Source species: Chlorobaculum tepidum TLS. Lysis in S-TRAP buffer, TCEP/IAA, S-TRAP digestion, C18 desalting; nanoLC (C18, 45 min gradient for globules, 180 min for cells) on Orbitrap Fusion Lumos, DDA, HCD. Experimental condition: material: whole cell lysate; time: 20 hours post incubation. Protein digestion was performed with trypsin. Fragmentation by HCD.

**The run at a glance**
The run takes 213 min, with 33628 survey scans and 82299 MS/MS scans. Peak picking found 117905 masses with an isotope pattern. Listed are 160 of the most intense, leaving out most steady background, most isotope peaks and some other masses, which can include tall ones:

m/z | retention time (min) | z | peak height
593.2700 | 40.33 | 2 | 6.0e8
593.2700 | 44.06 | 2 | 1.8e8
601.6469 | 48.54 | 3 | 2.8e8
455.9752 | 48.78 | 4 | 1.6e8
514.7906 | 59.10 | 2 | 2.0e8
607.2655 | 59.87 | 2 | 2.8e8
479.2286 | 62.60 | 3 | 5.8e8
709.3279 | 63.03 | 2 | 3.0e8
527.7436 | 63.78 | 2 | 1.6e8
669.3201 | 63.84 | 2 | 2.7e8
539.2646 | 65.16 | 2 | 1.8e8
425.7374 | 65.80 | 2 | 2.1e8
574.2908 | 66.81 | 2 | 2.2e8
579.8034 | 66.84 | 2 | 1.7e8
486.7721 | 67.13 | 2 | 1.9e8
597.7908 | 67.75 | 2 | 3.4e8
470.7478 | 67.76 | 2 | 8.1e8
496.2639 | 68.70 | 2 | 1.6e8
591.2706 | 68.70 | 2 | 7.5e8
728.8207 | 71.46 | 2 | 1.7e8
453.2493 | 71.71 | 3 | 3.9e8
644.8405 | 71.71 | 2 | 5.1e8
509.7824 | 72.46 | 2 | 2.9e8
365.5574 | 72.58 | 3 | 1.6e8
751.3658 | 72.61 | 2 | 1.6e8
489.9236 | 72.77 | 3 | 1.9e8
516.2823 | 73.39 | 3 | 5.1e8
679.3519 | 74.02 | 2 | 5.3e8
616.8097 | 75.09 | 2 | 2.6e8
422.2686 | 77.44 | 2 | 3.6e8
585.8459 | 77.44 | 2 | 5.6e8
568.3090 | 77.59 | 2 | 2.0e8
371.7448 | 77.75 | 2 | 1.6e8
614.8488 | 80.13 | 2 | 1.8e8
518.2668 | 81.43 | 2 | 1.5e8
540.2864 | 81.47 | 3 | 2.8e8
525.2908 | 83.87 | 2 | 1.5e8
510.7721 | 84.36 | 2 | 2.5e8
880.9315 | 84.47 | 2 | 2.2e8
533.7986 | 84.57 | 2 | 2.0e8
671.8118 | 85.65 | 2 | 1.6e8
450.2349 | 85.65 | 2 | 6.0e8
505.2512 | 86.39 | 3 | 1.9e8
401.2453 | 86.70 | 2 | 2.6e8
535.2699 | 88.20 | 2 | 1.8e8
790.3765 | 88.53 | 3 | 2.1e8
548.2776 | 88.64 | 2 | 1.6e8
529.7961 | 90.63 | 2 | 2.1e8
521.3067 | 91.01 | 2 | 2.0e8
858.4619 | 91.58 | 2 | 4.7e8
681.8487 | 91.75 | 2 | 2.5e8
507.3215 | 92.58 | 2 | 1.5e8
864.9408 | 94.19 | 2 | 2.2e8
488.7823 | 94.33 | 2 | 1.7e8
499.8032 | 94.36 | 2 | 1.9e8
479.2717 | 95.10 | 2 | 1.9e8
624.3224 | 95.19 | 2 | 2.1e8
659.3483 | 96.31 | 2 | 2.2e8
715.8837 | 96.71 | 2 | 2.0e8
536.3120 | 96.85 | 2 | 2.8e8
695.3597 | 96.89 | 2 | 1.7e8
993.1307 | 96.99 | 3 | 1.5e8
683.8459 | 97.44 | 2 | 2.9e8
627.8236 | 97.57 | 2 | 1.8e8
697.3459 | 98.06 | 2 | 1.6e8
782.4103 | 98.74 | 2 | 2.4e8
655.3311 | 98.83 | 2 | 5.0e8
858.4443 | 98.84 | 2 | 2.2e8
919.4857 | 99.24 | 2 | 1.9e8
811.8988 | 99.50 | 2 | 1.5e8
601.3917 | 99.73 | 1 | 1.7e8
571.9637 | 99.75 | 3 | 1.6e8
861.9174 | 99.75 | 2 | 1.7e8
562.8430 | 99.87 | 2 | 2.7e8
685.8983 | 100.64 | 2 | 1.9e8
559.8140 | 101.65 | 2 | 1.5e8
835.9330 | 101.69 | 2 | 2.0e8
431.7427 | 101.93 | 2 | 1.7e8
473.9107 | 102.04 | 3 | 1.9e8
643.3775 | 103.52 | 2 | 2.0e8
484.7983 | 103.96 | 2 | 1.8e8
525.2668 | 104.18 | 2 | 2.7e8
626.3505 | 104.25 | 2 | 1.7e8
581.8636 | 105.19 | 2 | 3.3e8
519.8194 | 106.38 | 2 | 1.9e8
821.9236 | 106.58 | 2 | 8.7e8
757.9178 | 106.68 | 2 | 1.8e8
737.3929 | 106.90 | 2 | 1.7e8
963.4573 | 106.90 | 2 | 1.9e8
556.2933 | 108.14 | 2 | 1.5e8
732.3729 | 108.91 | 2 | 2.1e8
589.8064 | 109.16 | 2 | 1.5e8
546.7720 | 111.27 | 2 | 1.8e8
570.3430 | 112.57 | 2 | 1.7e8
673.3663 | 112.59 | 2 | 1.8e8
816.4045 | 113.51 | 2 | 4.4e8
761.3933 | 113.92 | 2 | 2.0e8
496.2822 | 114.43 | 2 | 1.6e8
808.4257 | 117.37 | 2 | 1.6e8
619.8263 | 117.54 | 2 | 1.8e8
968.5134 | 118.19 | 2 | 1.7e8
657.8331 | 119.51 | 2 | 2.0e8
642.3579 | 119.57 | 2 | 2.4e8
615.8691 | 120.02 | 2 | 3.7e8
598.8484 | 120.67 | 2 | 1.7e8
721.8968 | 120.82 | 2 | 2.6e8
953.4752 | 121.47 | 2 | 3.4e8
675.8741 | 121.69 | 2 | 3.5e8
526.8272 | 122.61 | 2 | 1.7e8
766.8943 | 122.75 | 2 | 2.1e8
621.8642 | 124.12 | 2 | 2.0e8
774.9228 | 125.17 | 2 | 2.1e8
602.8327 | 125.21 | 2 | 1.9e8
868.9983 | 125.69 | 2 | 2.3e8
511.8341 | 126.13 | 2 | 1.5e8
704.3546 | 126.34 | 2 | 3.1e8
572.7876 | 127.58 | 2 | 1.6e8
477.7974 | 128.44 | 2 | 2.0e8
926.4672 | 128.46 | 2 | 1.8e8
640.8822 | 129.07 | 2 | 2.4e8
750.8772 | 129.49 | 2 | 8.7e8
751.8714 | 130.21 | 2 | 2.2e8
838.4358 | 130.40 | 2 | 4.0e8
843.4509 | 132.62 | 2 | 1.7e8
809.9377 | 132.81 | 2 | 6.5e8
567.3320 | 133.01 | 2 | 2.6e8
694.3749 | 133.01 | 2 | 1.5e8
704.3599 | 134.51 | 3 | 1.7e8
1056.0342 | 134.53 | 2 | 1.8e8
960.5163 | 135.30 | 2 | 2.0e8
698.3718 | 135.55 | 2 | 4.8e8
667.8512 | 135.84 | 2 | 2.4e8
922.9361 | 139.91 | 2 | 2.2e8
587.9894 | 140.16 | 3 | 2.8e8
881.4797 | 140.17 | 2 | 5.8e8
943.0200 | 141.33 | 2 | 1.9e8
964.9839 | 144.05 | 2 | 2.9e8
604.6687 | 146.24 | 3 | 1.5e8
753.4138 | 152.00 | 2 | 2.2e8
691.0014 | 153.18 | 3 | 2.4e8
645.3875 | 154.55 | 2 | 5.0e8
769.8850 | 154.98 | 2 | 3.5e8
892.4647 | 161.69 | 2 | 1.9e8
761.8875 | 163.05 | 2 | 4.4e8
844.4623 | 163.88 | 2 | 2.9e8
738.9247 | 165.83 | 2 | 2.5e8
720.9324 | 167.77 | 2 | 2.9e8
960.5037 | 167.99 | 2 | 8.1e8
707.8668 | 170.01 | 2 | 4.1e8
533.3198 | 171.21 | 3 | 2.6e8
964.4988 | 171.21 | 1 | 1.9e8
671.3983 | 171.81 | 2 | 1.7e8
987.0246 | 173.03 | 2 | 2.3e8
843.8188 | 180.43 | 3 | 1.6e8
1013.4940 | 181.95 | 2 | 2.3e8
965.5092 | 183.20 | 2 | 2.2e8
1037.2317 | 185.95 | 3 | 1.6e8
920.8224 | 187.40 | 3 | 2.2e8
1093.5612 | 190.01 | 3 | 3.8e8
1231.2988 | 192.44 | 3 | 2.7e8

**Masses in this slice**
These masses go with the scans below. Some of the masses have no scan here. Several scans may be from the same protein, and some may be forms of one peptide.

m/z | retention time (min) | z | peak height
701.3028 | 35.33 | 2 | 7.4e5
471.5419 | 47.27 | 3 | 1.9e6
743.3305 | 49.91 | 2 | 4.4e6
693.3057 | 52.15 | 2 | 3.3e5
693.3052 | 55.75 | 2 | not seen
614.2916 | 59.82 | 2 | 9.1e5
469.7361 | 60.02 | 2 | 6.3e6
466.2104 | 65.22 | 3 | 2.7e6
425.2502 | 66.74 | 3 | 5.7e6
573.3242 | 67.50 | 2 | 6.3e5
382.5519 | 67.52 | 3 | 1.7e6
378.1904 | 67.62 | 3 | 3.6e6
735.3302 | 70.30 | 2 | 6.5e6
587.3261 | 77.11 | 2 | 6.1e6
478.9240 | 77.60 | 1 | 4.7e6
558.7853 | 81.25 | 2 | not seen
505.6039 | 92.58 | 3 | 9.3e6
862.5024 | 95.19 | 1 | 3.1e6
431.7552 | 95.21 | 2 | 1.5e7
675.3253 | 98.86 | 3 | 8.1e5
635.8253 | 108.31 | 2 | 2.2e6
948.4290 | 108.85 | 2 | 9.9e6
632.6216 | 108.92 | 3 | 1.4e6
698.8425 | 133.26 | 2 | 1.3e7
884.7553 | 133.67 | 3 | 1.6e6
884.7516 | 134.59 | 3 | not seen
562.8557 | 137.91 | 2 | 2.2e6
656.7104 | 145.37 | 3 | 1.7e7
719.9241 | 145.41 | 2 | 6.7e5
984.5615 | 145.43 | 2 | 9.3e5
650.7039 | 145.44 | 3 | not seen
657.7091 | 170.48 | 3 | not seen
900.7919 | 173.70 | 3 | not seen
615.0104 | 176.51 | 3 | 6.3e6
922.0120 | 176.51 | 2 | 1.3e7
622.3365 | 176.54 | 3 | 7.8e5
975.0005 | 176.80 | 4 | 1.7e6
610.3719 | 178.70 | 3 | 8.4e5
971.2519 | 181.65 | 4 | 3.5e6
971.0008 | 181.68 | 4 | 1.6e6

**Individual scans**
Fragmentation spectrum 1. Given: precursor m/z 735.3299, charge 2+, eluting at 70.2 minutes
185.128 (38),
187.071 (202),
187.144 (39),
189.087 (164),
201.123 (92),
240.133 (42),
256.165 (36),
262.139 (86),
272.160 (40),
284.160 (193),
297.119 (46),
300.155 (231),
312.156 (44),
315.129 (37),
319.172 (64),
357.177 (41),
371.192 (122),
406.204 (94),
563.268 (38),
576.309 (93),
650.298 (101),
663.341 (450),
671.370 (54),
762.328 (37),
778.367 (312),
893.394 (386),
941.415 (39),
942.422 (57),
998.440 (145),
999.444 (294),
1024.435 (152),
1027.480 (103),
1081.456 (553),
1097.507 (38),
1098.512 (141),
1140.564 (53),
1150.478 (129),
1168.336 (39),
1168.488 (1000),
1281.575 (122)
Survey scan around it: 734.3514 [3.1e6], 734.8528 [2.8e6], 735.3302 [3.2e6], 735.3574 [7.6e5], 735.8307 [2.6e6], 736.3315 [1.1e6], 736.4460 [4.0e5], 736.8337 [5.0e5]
Fragment matches:
b2 189.087
internal IS 201.123
b3-H2O 284.160
y3 319.172
b4-H2O 371.192
y4 406.204
y6 576.309
y7 663.341
y8 778.367
y9 893.394
y10 1024.435
y11 1081.456
y12-H2O 1150.478
y12 1168.488
y13 1281.575
Rank 1: STISGMDDSGLSGSR
Confidence: firm
Other possibilities: none close
Another precursor seems to contribute: GEIAVGYQSSDVDK [z=2] - b2 187.071, y2 262.139, b3 300.155, y5 563.268, y6 650.298, y8 941.415, y9 998.440, y10 1097.507

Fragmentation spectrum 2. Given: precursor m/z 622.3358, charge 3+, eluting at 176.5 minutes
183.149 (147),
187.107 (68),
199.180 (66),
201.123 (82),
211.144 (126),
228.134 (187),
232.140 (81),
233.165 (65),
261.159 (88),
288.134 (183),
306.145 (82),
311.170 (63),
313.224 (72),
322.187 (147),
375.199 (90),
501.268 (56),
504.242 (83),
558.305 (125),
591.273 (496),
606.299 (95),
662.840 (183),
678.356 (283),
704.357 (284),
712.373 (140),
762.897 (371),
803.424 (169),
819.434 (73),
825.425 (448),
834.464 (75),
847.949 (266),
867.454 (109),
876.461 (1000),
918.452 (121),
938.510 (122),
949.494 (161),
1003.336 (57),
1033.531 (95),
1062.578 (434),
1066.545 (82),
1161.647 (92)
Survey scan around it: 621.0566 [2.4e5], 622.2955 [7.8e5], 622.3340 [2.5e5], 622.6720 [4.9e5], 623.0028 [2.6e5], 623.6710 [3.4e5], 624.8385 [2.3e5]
Fragment matches: none
Rank 1: unassigned

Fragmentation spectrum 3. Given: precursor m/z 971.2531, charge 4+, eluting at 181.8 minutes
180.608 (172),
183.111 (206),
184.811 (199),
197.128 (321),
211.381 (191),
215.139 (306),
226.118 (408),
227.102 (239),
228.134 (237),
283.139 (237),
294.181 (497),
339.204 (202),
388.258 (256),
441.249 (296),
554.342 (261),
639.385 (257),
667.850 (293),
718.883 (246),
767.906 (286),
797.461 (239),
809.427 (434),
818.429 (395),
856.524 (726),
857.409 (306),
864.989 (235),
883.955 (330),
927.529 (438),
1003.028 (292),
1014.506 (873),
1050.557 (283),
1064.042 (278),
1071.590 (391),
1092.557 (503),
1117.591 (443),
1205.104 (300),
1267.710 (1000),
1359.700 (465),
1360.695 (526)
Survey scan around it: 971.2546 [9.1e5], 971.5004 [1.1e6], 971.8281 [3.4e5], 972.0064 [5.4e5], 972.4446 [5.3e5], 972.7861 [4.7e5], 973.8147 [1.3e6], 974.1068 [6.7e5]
Fragment matches:
internal PQ 226.118
internal LGG 228.134
internal GPQ 283.139
y2 294.181
internal PQL 339.204
y3 441.249
y4 554.342
b13^2 667.850
b15^2 767.906
b16-H2O^2 809.427
b16^2 818.429
b17^2 883.955
b19^2 1014.506
b20^2 1064.042
b21^2 1092.557
y9 1117.591
b23^2 1205.104
y12 1359.700
y12+i 1360.695
Rank 1: GVVFDQGRPIGHATVTMFNVGPQLGGQSFSEIIFFK isolated at M+1
Confidence: good
Other possibilities: none close

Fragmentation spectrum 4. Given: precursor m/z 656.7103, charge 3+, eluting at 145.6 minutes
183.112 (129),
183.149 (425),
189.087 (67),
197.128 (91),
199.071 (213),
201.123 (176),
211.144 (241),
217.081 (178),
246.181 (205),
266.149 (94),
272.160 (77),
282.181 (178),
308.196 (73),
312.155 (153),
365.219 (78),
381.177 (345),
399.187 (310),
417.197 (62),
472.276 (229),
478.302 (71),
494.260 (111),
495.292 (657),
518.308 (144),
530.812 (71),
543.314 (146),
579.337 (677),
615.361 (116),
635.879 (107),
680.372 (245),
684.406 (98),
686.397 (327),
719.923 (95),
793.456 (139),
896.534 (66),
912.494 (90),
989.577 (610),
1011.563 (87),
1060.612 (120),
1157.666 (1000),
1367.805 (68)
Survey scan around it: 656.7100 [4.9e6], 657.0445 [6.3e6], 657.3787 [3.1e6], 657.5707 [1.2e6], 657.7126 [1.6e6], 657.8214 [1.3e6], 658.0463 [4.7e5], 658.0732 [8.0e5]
Fragment matches:
internal SL-H2O 183.112
internal PL-CO 183.149
a2 189.087
internal PV 197.128
b2-H2O 199.071
internal SL 201.123
internal PL 211.144
b2 217.081
y2 246.181
internal PAP 266.149
y5^2 272.160
internal IAP 282.181
internal PLP 308.196
b3-H2O 312.155
internal PAPV 365.219
b4-H2O 399.187
b4 417.197
y4 472.276
internal PAPVL 478.302
y9^2 495.292
internal PVLHA 518.308
y10^2 530.812
y5 543.314
y11^2 579.337
internal PAPVLH 615.361
y12^2 635.879
y6 680.372
y13^2 684.406
y14^2 719.923
y7 793.456
y9 989.577
y10 1060.612
y11 1157.666
y13 1367.805
Rank 1: ESLSIAPLPAPVLHAPEVK
Confidence: firm
Other possibilities: none close

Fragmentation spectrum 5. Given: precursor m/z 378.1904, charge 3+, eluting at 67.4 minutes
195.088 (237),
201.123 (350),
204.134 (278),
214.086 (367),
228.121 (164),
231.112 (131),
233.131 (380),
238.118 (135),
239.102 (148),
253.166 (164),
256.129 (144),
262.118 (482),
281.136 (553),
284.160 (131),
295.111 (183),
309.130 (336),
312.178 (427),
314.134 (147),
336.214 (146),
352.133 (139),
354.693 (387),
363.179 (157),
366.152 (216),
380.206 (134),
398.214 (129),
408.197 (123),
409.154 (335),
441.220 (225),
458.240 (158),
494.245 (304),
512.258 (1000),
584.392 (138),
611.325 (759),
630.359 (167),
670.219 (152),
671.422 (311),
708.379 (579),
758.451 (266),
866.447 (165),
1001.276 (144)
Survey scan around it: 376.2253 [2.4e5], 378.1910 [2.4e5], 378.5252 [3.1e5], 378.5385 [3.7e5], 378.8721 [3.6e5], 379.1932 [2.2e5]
Fragment matches:
y2 204.134
y5^2 228.121
b3 262.118
internal GGGH 309.130
internal GFM(+15.99) 352.133
y4-H2O 380.206
y4 398.214
internal FM(+15.99)I 408.197
b4 409.154
b5-CH4SO 458.240
y6 512.258
y7 611.325
Rank 1: GGFM(+15.99)IVGGGHGK
Confidence: firm
Other possibilities: none close

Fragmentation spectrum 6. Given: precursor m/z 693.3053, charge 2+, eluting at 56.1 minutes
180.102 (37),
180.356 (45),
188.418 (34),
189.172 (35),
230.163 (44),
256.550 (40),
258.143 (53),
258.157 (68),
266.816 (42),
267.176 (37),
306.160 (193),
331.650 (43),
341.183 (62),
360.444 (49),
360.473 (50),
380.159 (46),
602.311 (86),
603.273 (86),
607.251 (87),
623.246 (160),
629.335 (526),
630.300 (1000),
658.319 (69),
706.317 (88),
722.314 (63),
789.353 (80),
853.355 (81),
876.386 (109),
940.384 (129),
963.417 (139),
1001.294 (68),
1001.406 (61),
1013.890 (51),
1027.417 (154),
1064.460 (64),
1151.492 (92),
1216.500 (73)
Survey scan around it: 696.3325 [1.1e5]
Fragment matches:
b3 258.143
y2 306.160
b4-H2O 341.183
y5 607.251
y6 706.317
y7-CH4SO 789.353
y7 853.355
y8-CH4SO 876.386
y8 940.384
y9-CH4SO 963.417
y9 1027.417
y10-CH4SO 1064.460
y11-CH4SO 1151.492
Rank 1: VASTSSM(+15.99)VGEDMR
Confidence: good
Other possibilities: VASTSSMVGEDM(+15.99)R, speculative

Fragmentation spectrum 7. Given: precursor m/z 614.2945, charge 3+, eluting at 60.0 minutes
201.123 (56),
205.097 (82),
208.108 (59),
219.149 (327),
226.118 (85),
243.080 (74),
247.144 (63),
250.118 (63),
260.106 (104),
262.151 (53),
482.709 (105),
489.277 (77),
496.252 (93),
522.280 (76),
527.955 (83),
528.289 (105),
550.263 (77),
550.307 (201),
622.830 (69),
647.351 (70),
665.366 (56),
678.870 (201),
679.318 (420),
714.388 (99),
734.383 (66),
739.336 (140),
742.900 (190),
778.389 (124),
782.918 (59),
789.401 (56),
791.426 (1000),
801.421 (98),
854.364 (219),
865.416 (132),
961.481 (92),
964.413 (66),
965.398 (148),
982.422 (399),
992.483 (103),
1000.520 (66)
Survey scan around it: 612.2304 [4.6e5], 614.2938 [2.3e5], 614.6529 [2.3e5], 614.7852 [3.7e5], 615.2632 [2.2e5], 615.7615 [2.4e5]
Fragment matches:
y2 262.151
Rank 1: NIKSTISGM(+15.99)DDSGLSGSR
Confidence: speculative
Other possibilities: none close
Another precursor seems to contribute: FVQDNESFSR [z=2] - b2 247.144, y4 496.252, y6 739.336, y7 854.364, y8 982.422

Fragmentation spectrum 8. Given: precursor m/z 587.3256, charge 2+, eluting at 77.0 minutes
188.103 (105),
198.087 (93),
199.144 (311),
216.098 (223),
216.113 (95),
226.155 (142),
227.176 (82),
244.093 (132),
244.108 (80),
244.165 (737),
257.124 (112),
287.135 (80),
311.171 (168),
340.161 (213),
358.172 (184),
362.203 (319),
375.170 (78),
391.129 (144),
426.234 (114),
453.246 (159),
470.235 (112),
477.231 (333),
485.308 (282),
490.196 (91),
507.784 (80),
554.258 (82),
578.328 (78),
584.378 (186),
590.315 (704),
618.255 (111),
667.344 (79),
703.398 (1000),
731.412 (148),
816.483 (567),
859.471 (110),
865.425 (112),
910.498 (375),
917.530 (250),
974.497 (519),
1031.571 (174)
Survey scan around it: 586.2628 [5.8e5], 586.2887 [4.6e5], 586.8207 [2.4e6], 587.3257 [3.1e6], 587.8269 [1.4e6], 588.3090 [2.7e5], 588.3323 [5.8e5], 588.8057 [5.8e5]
Fragment matches:
internal NT-CO 188.103
internal NT-H2O 198.087
internal NT 216.098
internal LI 227.176
b3 257.124
internal ANT 287.135
b4-H2O 340.161
b4 358.172
y3 362.203
b5-H2O 453.246
y4 477.231
precursor-H2O^2 578.328
y5 590.315
y6 703.398
y7 816.483
y8 917.530
y9 1031.571
Rank 1: AANTLILDSQK
Confidence: firm
Other possibilities: none close
Another precursor seems to contribute: VVDQM(+15.99)VGALPK [z=2] - b2 199.144, y2 244.165, y5 485.308, y6 584.378, y7 731.412, y8 859.471, y9 974.497

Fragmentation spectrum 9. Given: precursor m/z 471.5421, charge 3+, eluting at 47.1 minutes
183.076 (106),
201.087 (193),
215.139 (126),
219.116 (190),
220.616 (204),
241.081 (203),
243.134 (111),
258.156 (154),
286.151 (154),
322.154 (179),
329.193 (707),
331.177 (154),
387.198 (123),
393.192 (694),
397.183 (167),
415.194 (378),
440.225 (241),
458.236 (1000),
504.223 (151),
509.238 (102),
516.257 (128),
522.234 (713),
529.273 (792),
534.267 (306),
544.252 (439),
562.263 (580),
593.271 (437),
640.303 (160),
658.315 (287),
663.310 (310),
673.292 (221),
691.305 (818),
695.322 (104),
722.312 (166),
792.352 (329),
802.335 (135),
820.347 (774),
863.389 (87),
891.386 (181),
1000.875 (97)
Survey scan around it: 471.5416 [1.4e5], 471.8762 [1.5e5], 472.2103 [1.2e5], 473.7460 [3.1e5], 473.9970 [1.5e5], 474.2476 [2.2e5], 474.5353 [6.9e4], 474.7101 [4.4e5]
Fragment matches:
internal EA-H2O 183.076
internal EA 201.087
a2 258.156
b2 286.151
y2 322.154
y3-CH4SO 329.193
a3 387.198
y3 393.192
b3-H2O 397.183
b3 415.194
y4-CH4SO 458.236
y4-H2O 504.223
y4 522.234
y5-CH4SO 529.273
a4 534.267
b4-H2O 544.252
b4 562.263
y5 593.271
y6-CH4SO 658.315
a5 663.310
b5-H2O 673.292
b5 691.305
y6 722.312
a6 792.352
b6-H2O 802.335
b6 820.347
a7 863.389
b7 891.386
Rank 1: EREFEEAEAM(+15.99)R
Confidence: firm
Other possibilities: none close

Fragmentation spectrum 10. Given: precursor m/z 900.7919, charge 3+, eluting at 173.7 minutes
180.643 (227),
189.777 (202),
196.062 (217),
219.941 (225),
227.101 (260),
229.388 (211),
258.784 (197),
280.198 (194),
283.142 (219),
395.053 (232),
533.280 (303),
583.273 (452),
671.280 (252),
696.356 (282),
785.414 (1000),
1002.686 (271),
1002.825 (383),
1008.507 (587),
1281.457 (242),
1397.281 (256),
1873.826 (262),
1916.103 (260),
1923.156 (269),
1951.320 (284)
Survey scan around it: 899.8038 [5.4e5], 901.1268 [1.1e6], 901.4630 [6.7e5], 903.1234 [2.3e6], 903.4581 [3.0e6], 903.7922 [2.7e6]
Fragment matches: none
Rank 1: unassigned

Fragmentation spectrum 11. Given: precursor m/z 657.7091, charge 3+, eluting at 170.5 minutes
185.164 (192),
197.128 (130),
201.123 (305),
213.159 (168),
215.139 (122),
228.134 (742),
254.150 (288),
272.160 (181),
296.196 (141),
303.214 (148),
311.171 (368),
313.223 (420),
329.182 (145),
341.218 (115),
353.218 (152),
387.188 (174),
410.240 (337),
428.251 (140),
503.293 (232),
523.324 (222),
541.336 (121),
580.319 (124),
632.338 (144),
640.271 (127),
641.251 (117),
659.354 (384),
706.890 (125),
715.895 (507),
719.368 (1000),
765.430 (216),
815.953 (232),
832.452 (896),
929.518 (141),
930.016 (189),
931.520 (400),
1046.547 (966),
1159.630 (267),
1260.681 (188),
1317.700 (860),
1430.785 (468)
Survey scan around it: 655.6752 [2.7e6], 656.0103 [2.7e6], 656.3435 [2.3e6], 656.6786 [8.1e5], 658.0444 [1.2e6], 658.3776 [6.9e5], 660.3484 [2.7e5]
Fragment matches:
internal VL-CO 185.164
internal LT-H2O 197.128
internal TV 201.123
internal VL 213.159
internal LT 215.139
b3 228.134
internal GLT-H2O 254.150
internal GLT 272.160
y2 303.214
a4 313.223
internal GGLT 329.182
b4 341.218
internal GTID 387.188
y4 503.293
b6-H2O 523.324
b6 541.336
y10^2 580.319
y5 632.338
y12^2 659.354
y13-H2O^2 706.890
y13^2 715.895
y6 719.368
y14^2 765.430
y15^2 815.953
y7 832.452
y18^2 929.518
y18^2+i 930.016
y8 931.520
y9 1046.547
y10 1159.630
y11 1260.681
y12 1317.700
y13 1430.785
Rank 1: IGGLTVLGTIDVISEAERK
Confidence: firm
Other possibilities: none close

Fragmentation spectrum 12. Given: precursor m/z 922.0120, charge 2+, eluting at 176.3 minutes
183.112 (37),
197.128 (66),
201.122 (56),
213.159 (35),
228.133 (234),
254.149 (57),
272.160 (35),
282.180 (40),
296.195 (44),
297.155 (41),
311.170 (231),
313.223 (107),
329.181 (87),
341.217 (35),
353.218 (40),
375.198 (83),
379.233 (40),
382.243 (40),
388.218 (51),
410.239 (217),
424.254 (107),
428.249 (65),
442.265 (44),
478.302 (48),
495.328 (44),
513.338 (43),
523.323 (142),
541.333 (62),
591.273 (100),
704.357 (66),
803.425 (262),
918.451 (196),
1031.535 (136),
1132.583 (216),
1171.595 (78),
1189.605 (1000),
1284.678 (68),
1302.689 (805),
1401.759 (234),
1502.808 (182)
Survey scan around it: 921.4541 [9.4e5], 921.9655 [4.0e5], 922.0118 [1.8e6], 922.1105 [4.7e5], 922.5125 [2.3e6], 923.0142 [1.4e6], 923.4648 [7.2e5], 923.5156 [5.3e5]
Compared with scan 11, this peptide measures about 128.10 Da lighter. The peaks in common include that scan's b3, b4 and b6. Moved by the same mass: scan 11's y4 to 375.198 (y3 here), y6 to 591.273 (y5 here), y7 to 704.357 (y6 here), y8 to 803.425 (y7 here), y9 to 918.451 (y8 here).
Fragment matches:
internal TV-H2O 183.112
internal TV 201.122
internal VL 213.159
b3 228.133
internal GLT-H2O 254.149
internal GLT 272.160
a4 313.223
internal GGLT 329.181
b4 341.217
y3 375.198
b5-H2O 424.254
b5 442.265
a6 513.338
b6-H2O 523.323
b6 541.333
y5 591.273
y6 704.357
y7 803.425
y8 918.451
y9 1031.535
y10 1132.583
y11-H2O 1171.595
y11 1189.605
y12-H2O 1284.678
y12 1302.689
y13 1401.759
y14 1502.808
Rank 1: IGGLTVLGTIDVISEAER
Confidence: firm
Other possibilities: none close

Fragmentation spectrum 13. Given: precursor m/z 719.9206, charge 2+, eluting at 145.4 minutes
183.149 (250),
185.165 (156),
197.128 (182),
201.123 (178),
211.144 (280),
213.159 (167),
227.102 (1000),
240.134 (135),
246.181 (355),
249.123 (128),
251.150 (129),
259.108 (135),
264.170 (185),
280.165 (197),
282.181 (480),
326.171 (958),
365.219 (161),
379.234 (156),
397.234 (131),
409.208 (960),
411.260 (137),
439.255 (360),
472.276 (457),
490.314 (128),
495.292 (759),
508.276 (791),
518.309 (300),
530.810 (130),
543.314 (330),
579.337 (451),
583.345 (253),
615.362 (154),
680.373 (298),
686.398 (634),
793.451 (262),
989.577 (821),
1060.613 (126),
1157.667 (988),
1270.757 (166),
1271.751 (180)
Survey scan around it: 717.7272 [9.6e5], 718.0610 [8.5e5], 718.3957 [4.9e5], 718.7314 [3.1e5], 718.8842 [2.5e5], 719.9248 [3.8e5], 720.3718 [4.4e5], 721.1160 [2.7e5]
Compared with scan 4, this peptide measures about 529.28 Da lighter. The peaks in common include scan 4's y6, y7, y9, y9^2, y10, y10^2, y11 and y11^2.
Fragment matches:
internal PL-CO 183.149
internal VL-CO 185.165
internal PV 197.128
internal PL 211.144
internal VL 213.159
internal PE 227.102
y2 246.181
internal LH 251.150
b3-H2O 264.170
b3 282.181
internal PEV 326.171
internal PAPV 365.219
b4 379.234
y7^2 397.234
y4 472.276
y9^2 495.292
internal PVLHA 518.309
y10^2 530.810
y5 543.314
y11^2 579.337
internal PAPVLH 615.362
y6 680.373
y7 793.451
y9 989.577
y10 1060.613
y11 1157.667
y12 1270.757
y12+i 1271.751
Rank 1: APLPAPVLHAPEVK
Confidence: firm
Other possibilities: none close

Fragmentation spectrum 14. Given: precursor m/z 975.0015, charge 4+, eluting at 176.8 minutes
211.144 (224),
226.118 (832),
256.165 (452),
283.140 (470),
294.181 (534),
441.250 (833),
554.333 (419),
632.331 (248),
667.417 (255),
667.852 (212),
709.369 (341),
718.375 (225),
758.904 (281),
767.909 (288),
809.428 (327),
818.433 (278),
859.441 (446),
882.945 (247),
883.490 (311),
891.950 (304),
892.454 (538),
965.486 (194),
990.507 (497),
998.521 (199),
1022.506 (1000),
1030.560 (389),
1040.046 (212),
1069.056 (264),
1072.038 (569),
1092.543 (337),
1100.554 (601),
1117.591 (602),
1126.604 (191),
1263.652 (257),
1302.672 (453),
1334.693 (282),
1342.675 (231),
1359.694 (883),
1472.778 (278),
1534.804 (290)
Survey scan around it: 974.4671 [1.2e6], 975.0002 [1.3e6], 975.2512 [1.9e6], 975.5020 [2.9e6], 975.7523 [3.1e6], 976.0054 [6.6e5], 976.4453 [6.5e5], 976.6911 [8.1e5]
Fragment matches:
internal PI 211.144
internal PQ 226.118
b3 256.165
internal GPQ 283.140
y2 294.181
y3 441.250
y4 554.333
b12^2 632.331
y5 667.417
b13^2 667.852
b14-H2O^2 709.369
b14^2 718.375
b15-H2O^2 758.904
b15^2 767.909
b16-H2O^2 809.428
b16^2 818.433
b8 859.441
b17-H2O^2 882.945
y7 883.490
b17^2 891.950
b17^2+i 892.454
b18^2 965.486
b19^2 1022.506
y8 1030.560
b20^2 1072.038
b21^2 1100.554
y9 1117.591
b11 1126.604
b12 1263.652
y11 1302.672
b13 1334.693
y12-NH3 1342.675
y12 1359.694
y13 1472.778
b15 1534.804
Rank 1: GVVFDQGRPIGHATVTM(+15.99)FNVGPQLGGQSFSEIIFFK
Confidence: firm
Other possibilities: none close

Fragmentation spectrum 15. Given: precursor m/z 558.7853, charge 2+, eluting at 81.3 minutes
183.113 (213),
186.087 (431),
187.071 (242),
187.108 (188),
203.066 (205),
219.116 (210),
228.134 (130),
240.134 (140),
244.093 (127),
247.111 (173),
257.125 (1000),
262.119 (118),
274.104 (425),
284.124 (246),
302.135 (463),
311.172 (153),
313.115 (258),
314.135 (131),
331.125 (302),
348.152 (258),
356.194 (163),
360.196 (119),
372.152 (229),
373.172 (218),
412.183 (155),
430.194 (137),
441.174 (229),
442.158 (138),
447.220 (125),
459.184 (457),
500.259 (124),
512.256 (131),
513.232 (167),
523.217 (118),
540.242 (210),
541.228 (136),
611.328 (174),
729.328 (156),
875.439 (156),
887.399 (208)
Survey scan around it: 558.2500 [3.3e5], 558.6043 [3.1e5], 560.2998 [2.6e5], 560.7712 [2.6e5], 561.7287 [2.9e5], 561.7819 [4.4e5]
Compared with scan 5, the neutral mass is about 15.99 Da lighter. Shared peaks include scan 5's b3, y6 and y7.
Fragment matches:
y2-NH3 187.108
b3 262.119
y6 512.256
y7 611.328
Rank 1: GGFMIVGGGHGK
Confidence: good
Other possibilities: none close
Another precursor seems to contribute: M(+15.99)VLPDTLGTGGDSHTR [z=3] - b2 247.111, b3 360.196, y4 500.259, y7 729.328, y9 887.399

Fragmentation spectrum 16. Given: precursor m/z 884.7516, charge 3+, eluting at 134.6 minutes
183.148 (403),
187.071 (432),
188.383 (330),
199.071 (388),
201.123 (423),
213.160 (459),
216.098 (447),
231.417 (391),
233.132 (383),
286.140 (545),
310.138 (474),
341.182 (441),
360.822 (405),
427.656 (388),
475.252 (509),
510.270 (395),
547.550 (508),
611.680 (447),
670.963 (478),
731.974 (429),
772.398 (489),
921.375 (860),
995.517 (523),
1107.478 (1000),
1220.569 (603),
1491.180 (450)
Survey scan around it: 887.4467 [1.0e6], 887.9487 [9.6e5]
Fragment matches:
b2-H2O 199.071
y2-NH3 201.123
y5 475.252
y9 921.375
y11 1107.478
y12 1220.569
Rank 1: ESAVELKGEFENVLSVDSEDGEAAK
Confidence: tentative
Other possibilities: none close

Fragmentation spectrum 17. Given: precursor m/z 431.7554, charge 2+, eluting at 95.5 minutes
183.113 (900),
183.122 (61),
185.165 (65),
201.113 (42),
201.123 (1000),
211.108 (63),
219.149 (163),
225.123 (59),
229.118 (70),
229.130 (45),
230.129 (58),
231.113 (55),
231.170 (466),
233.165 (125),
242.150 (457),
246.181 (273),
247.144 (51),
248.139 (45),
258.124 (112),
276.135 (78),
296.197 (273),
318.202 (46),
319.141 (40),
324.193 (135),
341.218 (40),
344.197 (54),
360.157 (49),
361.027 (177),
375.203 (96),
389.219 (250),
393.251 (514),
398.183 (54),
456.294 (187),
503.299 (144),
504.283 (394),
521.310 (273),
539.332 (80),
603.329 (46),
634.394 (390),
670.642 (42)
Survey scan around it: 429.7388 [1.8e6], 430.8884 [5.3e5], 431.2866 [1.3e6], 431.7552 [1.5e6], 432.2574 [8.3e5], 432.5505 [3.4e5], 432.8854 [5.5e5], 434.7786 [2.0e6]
Fragment matches:
a2 201.123
b2-H2O 211.108
internal FV-CO 219.149
b2 229.118
internal LQ 242.150
y2 246.181
internal FV 247.144
internal QF-CO 248.139
internal QF 276.135
b3-H2O 324.193
internal VLQ 341.218
internal QFV 375.203
internal LQF 389.219
y3 393.251
y4-H2O 503.299
y4-NH3 504.283
y4 521.310
y5 634.394
Rank 1: EVLQFVK
Confidence: good
Other possibilities: none close

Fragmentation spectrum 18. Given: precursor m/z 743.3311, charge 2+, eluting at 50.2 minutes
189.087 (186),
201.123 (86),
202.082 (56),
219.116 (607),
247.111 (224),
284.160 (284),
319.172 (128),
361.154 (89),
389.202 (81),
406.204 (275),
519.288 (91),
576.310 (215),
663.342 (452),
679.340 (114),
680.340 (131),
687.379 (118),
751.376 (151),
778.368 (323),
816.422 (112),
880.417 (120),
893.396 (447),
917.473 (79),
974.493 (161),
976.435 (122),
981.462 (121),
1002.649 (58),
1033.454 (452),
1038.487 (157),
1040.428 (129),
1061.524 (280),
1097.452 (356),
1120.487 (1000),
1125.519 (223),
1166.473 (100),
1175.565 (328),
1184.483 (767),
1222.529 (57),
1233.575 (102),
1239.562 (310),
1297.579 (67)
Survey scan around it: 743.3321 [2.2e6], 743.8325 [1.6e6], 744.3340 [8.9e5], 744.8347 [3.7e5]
Relative to scan 1, this peptide measures about 16.00 Da heavier. Shared peaks include scan 1's b2, y3, y4, y6, y7, y8 and y9. Shifted by that mass: scan 1's y10 to 1040.428, y11 to 1097.452, y12 to 1184.483, y13 to 1297.579.
Fragment matches:
b2 189.087
internal IS 201.123
b3-H2O 284.160
y3 319.172
b4 389.202
y4 406.204
y5 519.288
y6 576.310
y7 663.342
y8 778.368
y9 893.396
y10-CH4SO 976.435
y11-CH4SO 1033.454
y10 1040.428
y11 1097.452
y12-CH4SO 1120.487
y12-H2O 1166.473
y12 1184.483
y13-CH4SO 1233.575
y13 1297.579
Rank 1: STISGM(+15.99)DDSGLSGSR
Confidence: firm
Other possibilities: none close
Another precursor seems to contribute: M(+15.99)VNSGTEATM(+15.99)SAVR [z=2] - b2 247.111, b3 361.154, y6 680.340, y7 751.376, y8 880.417, y9 981.462, y10 1038.487, y11 1125.519, y12 1239.562

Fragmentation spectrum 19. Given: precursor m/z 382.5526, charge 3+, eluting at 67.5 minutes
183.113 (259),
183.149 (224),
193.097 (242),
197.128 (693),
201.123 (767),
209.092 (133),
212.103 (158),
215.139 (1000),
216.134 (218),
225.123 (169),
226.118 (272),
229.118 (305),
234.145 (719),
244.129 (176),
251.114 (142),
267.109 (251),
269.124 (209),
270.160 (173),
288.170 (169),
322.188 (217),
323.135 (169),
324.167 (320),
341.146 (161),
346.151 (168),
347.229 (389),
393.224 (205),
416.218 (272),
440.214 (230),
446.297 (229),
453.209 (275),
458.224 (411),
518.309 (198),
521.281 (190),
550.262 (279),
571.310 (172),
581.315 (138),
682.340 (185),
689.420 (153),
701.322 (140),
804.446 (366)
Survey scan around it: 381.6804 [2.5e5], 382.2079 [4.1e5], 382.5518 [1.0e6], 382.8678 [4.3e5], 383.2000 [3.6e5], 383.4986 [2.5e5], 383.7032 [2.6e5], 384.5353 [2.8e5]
Fragment matches:
a2 201.123
y4-NH3^2 215.139
y2-H2O 216.134
b2 229.118
y2 234.145
y3 347.229
y4 446.297
internal DDKV 458.224
b6-H2O 682.340
y6 689.420
y7 804.446
Rank 1: VEIDDKVISK
Confidence: firm
Other possibilities: none close

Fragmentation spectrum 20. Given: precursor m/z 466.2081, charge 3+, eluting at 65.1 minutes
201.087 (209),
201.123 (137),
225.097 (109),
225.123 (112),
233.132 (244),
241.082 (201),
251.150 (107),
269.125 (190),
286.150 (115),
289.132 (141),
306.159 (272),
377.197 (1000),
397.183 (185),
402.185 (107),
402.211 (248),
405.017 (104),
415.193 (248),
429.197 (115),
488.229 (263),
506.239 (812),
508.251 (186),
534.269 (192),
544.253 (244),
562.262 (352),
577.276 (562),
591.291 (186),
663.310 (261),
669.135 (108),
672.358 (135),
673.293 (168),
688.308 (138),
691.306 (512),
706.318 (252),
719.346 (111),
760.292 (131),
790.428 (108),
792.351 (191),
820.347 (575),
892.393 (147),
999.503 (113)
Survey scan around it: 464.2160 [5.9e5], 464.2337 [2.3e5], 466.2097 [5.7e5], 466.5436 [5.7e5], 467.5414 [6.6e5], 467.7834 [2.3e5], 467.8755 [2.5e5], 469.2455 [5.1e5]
Relative to scan 9, the neutral mass is about 16.00 Da lighter. Recurring here: scan 9's b2, b3, b4, b5 and b6. Shifted by that mass: that scan's y2 to 306.159, y3 to 377.197, y4 to 506.239, y5 to 577.276, y6 to 706.318.
Fragment matches:
internal EA 201.087
b2-NH3 269.125
b2 286.150
y2-NH3 289.132
y2 306.159
y3 377.197
b3-H2O 397.183
b3 415.193
y4-H2O 488.229
y4 506.239
a4 534.269
b4-H2O 544.253
b4 562.262
y5 577.276
a5 663.310
b5-H2O 673.293
y6-H2O 688.308
b5 691.306
y6 706.318
a6 792.351
b6 820.347
Rank 1: EREFEEAEAMR
Confidence: firm
Other possibilities: none close

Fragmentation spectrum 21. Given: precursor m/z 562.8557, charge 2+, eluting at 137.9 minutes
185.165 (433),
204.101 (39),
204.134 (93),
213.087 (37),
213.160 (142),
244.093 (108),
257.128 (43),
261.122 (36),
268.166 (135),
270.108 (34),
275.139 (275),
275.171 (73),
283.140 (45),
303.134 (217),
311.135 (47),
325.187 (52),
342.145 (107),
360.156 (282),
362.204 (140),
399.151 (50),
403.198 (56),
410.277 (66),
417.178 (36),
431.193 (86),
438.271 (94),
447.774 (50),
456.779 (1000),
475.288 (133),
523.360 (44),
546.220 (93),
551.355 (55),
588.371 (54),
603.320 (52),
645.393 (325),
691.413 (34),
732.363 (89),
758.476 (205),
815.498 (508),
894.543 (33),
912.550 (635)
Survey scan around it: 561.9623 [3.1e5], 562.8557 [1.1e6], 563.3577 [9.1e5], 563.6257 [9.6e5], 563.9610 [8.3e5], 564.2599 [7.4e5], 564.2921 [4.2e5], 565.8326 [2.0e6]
Fragment matches:
a2 185.165
y2 204.134
b2 213.160
internal PGL 268.166
y3 275.171
internal PGLG 325.187
y4 362.204
internal PGLGL 438.271
y10-H2O^2 447.774
y10^2 456.779
y5 475.288
internal PGLGLL 551.355
y6 588.371
y7 645.393
y8 758.476
y9 815.498
y10-H2O 894.543
y10 912.550
Rank 1: IVPGLGLLSAGK
Confidence: firm
Other possibilities: none close

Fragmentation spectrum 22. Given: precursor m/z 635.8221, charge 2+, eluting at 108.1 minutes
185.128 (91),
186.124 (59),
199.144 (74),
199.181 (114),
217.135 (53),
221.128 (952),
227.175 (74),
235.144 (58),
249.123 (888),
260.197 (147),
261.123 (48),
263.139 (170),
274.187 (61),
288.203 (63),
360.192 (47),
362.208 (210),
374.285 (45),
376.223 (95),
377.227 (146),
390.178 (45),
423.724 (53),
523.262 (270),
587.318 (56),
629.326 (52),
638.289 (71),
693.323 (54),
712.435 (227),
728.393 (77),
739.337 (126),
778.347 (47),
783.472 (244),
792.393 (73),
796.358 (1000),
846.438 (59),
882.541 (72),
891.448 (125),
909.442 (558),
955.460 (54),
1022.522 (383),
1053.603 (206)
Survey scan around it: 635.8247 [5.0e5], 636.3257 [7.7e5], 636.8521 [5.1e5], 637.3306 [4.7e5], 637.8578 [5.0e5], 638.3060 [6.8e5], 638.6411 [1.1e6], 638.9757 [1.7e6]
Fragment matches:
internal LL-CO 199.181
a2 221.128
internal LL 227.175
b2 249.123
b3 362.208
y4 523.262
y5 638.289
y6 739.337
y7-H2O 778.347
y7 796.358
y8 909.442
y9 1022.522
Rank 1: TFLLGTDQYGR
Confidence: firm
Other possibilities: none close

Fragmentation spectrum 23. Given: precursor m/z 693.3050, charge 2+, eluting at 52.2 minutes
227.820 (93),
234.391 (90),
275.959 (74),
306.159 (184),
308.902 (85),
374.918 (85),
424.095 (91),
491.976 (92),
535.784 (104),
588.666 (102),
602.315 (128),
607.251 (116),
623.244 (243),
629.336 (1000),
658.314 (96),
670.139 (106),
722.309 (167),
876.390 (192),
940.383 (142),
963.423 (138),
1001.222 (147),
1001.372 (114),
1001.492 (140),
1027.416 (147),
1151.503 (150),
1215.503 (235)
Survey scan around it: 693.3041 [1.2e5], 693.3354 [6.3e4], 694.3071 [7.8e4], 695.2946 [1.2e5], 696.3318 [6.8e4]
Fragment matches:
y5 623.244
y6-CH4SO 658.314
y6 722.309
y8-CH4SO 876.390
y8 940.383
y9-CH4SO 963.423
y9 1027.416
y11-CH4SO 1151.503
y11 1215.503
Rank 1: VASTSSMVGEDM(+15.99)R
Confidence: fair
Other possibilities: VASTSSM(+15.99)VGEDMR, speculative

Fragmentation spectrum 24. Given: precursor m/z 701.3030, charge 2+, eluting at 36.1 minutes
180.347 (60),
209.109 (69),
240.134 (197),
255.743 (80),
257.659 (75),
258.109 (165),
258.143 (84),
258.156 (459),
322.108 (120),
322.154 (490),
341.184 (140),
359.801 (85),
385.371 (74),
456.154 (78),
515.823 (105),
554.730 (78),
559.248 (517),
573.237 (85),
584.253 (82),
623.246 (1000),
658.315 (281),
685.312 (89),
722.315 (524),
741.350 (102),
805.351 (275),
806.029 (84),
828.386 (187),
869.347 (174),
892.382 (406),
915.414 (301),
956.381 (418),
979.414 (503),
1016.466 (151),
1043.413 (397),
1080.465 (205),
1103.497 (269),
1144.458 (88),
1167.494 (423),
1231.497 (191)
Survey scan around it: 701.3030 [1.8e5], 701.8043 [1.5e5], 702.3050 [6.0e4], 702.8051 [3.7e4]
Compared with scan 6, the neutral mass is about 16.00 Da heavier. The peaks in common include scan 6's b3. Moved by the same mass: scan 6's y2 to 322.154, y5 to 623.246, y6 to 722.315, y7 to 869.347, y8 to 956.381.
Fragment matches:
b3-H2O 240.134
b3 258.143
y2-CH4SO 258.156
internal SSM(+15.99) 322.108
y2 322.154
b4-H2O 341.184
y5-CH4SO 559.248
y5 623.246
y6-CH4SO 658.315
y6 722.315
y7-CH4SO 805.351
y7 869.347
y8-CH4SO 892.382
y8 956.381
y9-CH4SO 979.414
y9 1043.413
y10-CH4SO 1080.465
y10 1144.458
y11-CH4SO 1167.494
y11 1231.497
Rank 1: VASTSSM(+15.99)VGEDM(+15.99)R
Confidence: firm
Other possibilities: none close

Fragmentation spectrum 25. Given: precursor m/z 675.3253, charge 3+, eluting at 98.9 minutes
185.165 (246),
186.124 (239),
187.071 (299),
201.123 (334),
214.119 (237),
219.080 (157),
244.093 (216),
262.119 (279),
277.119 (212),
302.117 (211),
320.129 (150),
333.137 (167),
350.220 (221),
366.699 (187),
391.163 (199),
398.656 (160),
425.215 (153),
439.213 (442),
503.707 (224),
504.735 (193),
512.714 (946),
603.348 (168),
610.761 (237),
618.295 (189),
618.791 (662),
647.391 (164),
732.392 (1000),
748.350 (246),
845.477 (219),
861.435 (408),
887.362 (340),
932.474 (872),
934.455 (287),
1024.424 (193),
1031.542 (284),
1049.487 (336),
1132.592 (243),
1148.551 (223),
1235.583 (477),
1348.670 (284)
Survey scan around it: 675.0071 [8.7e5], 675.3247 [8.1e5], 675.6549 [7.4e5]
Fragment matches:
b2 187.071
y6 603.348
y12^2 618.295
y9 934.455
y10 1049.487
y11 1148.551
y12 1235.583
y13 1348.670
Rank 1: GEFENVLSVDSEDGEAAKK
Confidence: good
Other possibilities: none close
Another precursor seems to contribute: SMTVALDDETIR [z=2] - b2 219.080, b3 320.129, y6 748.350, y7 861.435, y8 932.474, y9 1031.542, y10 1132.592

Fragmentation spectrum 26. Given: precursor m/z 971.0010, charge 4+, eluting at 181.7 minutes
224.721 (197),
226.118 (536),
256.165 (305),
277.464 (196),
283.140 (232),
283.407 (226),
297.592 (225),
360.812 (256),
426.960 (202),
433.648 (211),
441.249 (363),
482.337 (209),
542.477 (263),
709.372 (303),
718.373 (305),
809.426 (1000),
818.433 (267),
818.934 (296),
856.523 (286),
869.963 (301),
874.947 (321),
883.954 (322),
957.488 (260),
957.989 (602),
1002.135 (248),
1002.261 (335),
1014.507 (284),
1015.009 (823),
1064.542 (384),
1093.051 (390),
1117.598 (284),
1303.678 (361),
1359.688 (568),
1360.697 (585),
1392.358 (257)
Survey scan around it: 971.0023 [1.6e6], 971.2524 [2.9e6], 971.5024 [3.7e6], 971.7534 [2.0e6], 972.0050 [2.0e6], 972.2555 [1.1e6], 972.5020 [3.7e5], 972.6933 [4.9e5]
Against scan 14, the neutral mass is about 16.00 Da lighter. The peaks in common include that scan's b3, b14^2, b16^2, y3, y9 and y12. Moved by the same mass, divided by the ion's charge: that scan's b17^2 to 883.954, b18^2 to 957.488, b19^2 to 1014.507.
Fragment matches:
b3 256.165
internal GPQ 283.140
y3 441.249
b14-H2O^2 709.372
b14^2 718.373
b16-H2O^2 809.426
b16^2 818.433
b16^2+i 818.934
b17-H2O^2 874.947
b17^2 883.954
b18^2 957.488
b19^2 1014.507
y9 1117.598
y12 1359.688
y12+i 1360.697
Rank 1: GVVFDQGRPIGHATVTMFNVGPQLGGQSFSEIIFFK
Confidence: good
Other possibilities: none close

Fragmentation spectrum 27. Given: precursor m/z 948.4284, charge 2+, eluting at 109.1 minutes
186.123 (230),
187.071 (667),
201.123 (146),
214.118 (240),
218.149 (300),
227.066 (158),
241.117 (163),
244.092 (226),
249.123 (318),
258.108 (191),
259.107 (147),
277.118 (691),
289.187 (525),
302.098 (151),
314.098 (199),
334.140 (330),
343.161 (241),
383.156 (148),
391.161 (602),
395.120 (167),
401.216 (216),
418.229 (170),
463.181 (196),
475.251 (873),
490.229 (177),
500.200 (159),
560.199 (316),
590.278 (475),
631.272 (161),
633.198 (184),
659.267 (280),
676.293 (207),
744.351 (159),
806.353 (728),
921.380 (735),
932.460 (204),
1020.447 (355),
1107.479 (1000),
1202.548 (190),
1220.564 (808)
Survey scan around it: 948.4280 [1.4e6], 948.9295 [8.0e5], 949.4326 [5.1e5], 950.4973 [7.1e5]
Against scan 25, this peptide measures about 128.11 Da lighter. Recurring here: scan 25's b2. Moved by the same mass: scan 25's y9 to 806.353 (y8 here), y10 to 921.380 (y9 here), y11 to 1020.447 (y10 here), y12 to 1107.479 (y11 here), y13 to 1220.564 (y12 here).
Fragment matches:
internal NV-CO 186.123
b2 187.071
y2-NH3 201.123
internal NV 214.118
y2 218.149
internal EN 244.092
internal EF-CO 249.123
internal GEA 258.108
internal EF-H2O 259.107
internal EF 277.118
y3 289.187
internal EDG 302.098
b3 334.140
internal ENV 343.161
internal FEN 391.161
y4 418.229
b4 463.181
y5 475.251
internal FENV 490.229
b5-NH3 560.199
y6 590.278
b6-NH3 659.267
b6 676.293
y8 806.353
y9 921.380
y10 1020.447
y11 1107.479
y12-H2O 1202.548
y12 1220.564
Rank 1: GEFENVLSVDSEDGEAAK
Confidence: firm
Other possibilities: none close

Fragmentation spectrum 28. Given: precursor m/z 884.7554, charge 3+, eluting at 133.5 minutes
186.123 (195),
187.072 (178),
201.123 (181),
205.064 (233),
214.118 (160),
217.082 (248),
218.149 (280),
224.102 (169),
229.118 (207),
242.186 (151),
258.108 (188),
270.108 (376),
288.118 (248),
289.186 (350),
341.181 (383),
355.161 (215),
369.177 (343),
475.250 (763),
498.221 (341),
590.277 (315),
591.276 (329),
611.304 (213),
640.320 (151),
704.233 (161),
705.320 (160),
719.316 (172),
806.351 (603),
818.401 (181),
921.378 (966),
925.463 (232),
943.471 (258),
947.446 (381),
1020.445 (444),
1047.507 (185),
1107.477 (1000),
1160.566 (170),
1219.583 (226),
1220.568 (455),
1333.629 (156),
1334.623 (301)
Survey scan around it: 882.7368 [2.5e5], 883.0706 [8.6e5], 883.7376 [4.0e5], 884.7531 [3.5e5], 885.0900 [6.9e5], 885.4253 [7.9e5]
Compared with scan 27, the neutral mass is about 756.40 Da heavier. The peaks in common include that scan's y3, y5, y6, y8, y9, y10, y11 and y12. Moved by the same mass: scan 27's b2 to 943.471 (b9 here), b4 to 1219.583 (b11 here).
Fragment matches:
internal KG 186.123
internal GE 187.072
y2-NH3 201.123
internal NV 214.118
b2 217.082
y2 218.149
internal VE 229.118
internal LK 242.186
internal GEA 258.108
b3-H2O 270.108
b3 288.118
y3 289.186
b4-H2O 369.177
y5 475.250
b5-H2O 498.221
y6 590.277
b6-H2O 611.304
y7 719.316
y8 806.351
y9 921.378
b9-H2O 925.463
b9 943.471
y10 1020.445
y11 1107.477
b11 1219.583
y12 1220.568
b12 1333.629
Rank 1: ESAVELKGEFENVLSVDSEDGEAAK
Confidence: firm
Other possibilities: none close

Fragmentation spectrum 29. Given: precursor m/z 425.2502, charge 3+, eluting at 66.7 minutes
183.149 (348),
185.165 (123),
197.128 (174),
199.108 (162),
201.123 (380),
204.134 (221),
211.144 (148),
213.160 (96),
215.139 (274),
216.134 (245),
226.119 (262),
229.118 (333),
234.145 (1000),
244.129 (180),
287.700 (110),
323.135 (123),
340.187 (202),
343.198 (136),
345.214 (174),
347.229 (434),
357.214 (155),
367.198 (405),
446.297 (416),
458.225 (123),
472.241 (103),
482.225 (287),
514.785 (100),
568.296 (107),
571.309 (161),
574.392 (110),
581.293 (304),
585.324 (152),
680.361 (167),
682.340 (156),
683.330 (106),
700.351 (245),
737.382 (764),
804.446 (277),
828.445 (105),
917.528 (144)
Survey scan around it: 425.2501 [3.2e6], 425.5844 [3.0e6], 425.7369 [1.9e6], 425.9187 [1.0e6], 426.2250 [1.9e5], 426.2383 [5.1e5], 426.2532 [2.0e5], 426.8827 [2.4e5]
Compared with scan 19, the neutral mass is about 128.09 Da heavier. The peaks in common include scan 19's y2, y3, y4 and y7. Moved by the same mass: that scan's b2 to 357.214 (b3 here).
Fragment matches:
internal VI-CO 185.165
internal IS 201.123
b2-NH3 211.144
internal VI 213.160
y4-NH3^2 215.139
y2-H2O 216.134
internal VE 229.118
y2 234.145
internal DK 244.129
y5^2 287.700
b3-NH3 340.187
internal DKV 343.198
y6^2 345.214
y3 347.229
b3 357.214
y4 446.297
internal DDKV 458.225
internal IDDK 472.241
y9-H2O^2 514.785
b5-NH3 568.296
y5 574.392
b5 585.324
b6-H2O 682.340
b6-NH3 683.330
b6 700.351
y7 804.446
b7 828.445
y8 917.528
Rank 1: KVEIDDKVISK
Confidence: firm
Other possibilities: none close
Another precursor seems to contribute: IGVVDYGK [z=2] - y2 204.134, y3 367.198, y4 482.225, y5 581.293, y6 680.361, y7 737.382

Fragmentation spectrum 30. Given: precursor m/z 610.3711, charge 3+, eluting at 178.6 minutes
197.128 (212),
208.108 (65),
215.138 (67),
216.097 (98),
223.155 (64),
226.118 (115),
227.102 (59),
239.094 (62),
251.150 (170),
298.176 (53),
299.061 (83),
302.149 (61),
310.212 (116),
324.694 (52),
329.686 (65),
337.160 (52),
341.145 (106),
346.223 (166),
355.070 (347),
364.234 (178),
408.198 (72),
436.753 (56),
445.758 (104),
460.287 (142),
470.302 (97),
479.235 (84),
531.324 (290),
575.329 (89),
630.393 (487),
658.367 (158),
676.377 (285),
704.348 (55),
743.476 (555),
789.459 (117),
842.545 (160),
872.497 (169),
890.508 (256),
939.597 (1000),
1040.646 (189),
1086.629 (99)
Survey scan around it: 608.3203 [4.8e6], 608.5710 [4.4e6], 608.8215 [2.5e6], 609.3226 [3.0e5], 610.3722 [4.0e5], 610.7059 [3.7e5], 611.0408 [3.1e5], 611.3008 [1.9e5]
Fragment matches:
internal PV 197.128
internal TL 215.138
internal NT 216.097
a2 223.155
b2 251.150
internal TPV 298.176
internal PVI 310.212
b6-H2O^2 329.686
b3-H2O 346.223
b3 364.234
b8-H2O^2 436.753
b8^2 445.758
y4 460.287
y9^2 470.302
y5 531.324
b5 575.329
y6 630.393
b6-H2O 658.367
b6 676.377
y7 743.476
b7 789.459
y8 842.545
b8-H2O 872.497
b8 890.508
y9 939.597
y10 1040.646
b10 1086.629
Rank 1: HLLPNTLTPVIVAATLR
Confidence: firm
Other possibilities: none close

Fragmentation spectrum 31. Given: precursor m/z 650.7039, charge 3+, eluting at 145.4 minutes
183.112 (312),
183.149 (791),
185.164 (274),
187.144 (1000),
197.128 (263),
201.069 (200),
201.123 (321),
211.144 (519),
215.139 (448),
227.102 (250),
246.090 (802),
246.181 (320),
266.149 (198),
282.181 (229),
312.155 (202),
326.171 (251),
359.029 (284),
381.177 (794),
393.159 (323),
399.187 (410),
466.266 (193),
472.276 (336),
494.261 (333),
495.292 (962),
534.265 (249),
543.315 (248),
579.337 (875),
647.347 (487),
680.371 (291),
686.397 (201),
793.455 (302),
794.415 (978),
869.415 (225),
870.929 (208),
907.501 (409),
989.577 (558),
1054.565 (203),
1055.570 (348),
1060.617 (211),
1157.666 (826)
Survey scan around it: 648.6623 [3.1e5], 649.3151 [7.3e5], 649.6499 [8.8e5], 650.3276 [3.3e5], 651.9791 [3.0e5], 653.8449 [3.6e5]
Against scan 4, the neutral mass is about 18.02 Da lighter. Recurring here: that scan's y2, y4, y5, y9, y9^2, y10 and y11^2. Shifted by that mass: scan 4's b4 to 399.187.
Fragment matches:
internal SL-H2O 183.112
internal PL-CO 183.149
internal PV 197.128
internal SL 201.123
internal PL 211.144
internal PE 227.102
y2 246.181
internal PAP 266.149
internal IAP 282.181
b3 312.155
internal PEV 326.171
b4-H2O 381.177
b4 399.187
y4 472.276
b5-H2O 494.261
y9^2 495.292
y5 543.315
y11^2 579.337
b8 793.455
y9 989.577
y10 1060.617
b12 1157.666
Rank 1: (-18.01)-ESLSIAPLPAPVLHAPEVK
Confidence: fair
Other possibilities: none close

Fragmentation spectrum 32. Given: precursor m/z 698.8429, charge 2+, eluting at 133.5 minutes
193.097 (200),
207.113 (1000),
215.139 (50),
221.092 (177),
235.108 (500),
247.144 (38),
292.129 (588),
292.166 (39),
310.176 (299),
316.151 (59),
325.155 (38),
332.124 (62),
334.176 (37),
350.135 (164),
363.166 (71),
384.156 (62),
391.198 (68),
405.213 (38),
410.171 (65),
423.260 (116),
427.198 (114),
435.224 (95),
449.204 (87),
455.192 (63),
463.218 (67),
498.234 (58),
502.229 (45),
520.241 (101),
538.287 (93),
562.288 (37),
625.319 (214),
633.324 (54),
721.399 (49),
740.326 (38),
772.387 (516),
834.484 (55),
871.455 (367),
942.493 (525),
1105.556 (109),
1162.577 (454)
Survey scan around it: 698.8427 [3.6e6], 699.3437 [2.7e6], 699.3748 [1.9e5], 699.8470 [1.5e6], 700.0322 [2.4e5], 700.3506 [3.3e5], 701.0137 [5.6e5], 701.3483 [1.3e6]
Fragment matches:
internal YG-CO 193.097
a2 207.113
internal YG 221.092
b2 235.108
internal VF 247.144
b3 292.129
y2-H2O 292.166
y2 310.176
internal SDI 316.151
internal FSD-H2O 332.124
internal YAV 334.176
internal FSD 350.135
internal YGY 384.156
internal GYAV 391.198
internal AVFS 405.213
y3 423.260
a4 427.198
internal VFSD 449.204
b4 455.192
internal FSDI 463.218
y4 538.287
y5 625.319
y6 772.387
y7 871.455
y8 942.493
y9 1105.556
y10 1162.577
Rank 1: AYGYAVFSDIYK
Confidence: firm
Other possibilities: none close

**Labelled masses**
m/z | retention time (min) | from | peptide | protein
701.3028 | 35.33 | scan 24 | VASTSSM(+15.99)VGEDM(+15.99)R | infB
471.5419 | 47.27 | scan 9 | EREFEEAEAM(+15.99)R | infB
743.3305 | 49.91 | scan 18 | STISGM(+15.99)DDSGLSGSR | infB
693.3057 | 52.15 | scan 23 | VASTSSMVGEDM(+15.99)R (site uncertain) | infB
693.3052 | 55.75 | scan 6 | VASTSSM(+15.99)VGEDMR (site uncertain) | infB
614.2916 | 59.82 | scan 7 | NIKSTISGM(+15.99)DDSGLSGSR (only a guess) | infB, if the peptide is right
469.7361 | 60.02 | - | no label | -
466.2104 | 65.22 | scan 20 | EREFEEAEAMR | infB
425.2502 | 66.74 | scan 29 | KVEIDDKVISK | infB
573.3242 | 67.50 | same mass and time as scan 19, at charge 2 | VEIDDKVISK | infB
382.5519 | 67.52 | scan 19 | VEIDDKVISK | infB
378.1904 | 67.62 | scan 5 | GGFM(+15.99)IVGGGHGK | Ysc84 actin-binding domain-containing protein (Q8KAE7)
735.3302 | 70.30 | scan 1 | STISGMDDSGLSGSR | infB
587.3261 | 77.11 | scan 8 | AANTLILDSQK | Peptide ABC transporter, permease protein, putative (Q8KCP9)
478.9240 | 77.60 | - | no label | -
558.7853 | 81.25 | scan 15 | GGFMIVGGGHGK | Ysc84 actin-binding domain-containing protein (Q8KAE7)
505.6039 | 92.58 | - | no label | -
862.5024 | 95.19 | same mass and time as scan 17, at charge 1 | EVLQFVK | infB
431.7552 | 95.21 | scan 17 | EVLQFVK | infB
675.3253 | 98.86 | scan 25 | GEFENVLSVDSEDGEAAKK | infB
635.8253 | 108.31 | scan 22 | TFLLGTDQYGR | Peptide ABC transporter, permease protein, putative (Q8KCP9)
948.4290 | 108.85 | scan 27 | GEFENVLSVDSEDGEAAK | infB
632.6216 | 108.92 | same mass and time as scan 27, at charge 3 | GEFENVLSVDSEDGEAAK | infB
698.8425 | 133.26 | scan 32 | AYGYAVFSDIYK | Ysc84 actin-binding domain-containing protein (Q8KAE7)
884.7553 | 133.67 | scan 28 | ESAVELKGEFENVLSVDSEDGEAAK | infB
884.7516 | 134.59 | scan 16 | ESAVELKGEFENVLSVDSEDGEAAK (uncertain) | infB, if the peptide is right
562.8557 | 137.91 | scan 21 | IVPGLGLLSAGK | Peptide ABC transporter, permease protein, putative (Q8KCP9)
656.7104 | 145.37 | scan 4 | ESLSIAPLPAPVLHAPEVK | infB
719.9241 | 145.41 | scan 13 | APLPAPVLHAPEVK | infB
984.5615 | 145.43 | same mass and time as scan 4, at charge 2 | ESLSIAPLPAPVLHAPEVK | infB
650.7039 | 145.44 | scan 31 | (-18.01)-ESLSIAPLPAPVLHAPEVK (uncertain) | infB, if the peptide is right
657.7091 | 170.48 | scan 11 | IGGLTVLGTIDVISEAERK | infB
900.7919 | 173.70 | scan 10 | no label | -
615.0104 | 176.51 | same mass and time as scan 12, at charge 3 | IGGLTVLGTIDVISEAER | infB
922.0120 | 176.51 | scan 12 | IGGLTVLGTIDVISEAER | infB
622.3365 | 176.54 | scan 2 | no label | -
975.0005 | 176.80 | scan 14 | GVVFDQGRPIGHATVTM(+15.99)FNVGPQLGGQSFSEIIFFK | Ysc84 actin-binding domain-containing protein (Q8KAE7)
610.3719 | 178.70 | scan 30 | HLLPNTLTPVIVAATLR | Peptide ABC transporter, permease protein, putative (Q8KCP9)
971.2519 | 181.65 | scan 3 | GVVFDQGRPIGHATVTMFNVGPQLGGQSFSEIIFFK isolated at M+1 | Ysc84 actin-binding domain-containing protein (Q8KAE7)
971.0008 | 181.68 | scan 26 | GVVFDQGRPIGHATVTMFNVGPQLGGQSFSEIIFFK | Ysc84 actin-binding domain-containing protein (Q8KAE7)

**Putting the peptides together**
- Scans 1, 4, 6, 9, 11, 12, 13, 17, 18, 19, 20, 23, 24, 25, 27, 28 and 29: 13 peptides of Translation initiation factor IF-2 (infB, Q8KFT1). These scans cover residues 25-31, 37-49, 96-114, 200-218, 228-253, 276-286, 290-304 and 316-326 of its 914 residues. Scans 7, 16 and 31 may belong here too.
- Scans 3, 5, 14, 15, 26 and 32: 3 peptides of Ysc84 actin-binding domain-containing protein (CT2216, Q8KAE7). These scans cover residues 69-128 of its 193 residues.
- Scans 8, 21, 22 and 30: 4 peptides of Peptide ABC transporter, permease protein, putative (CT1364, Q8KCP9). These scans cover residues 17-28, 206-216, 272-282 and 404-420 of its 494 residues.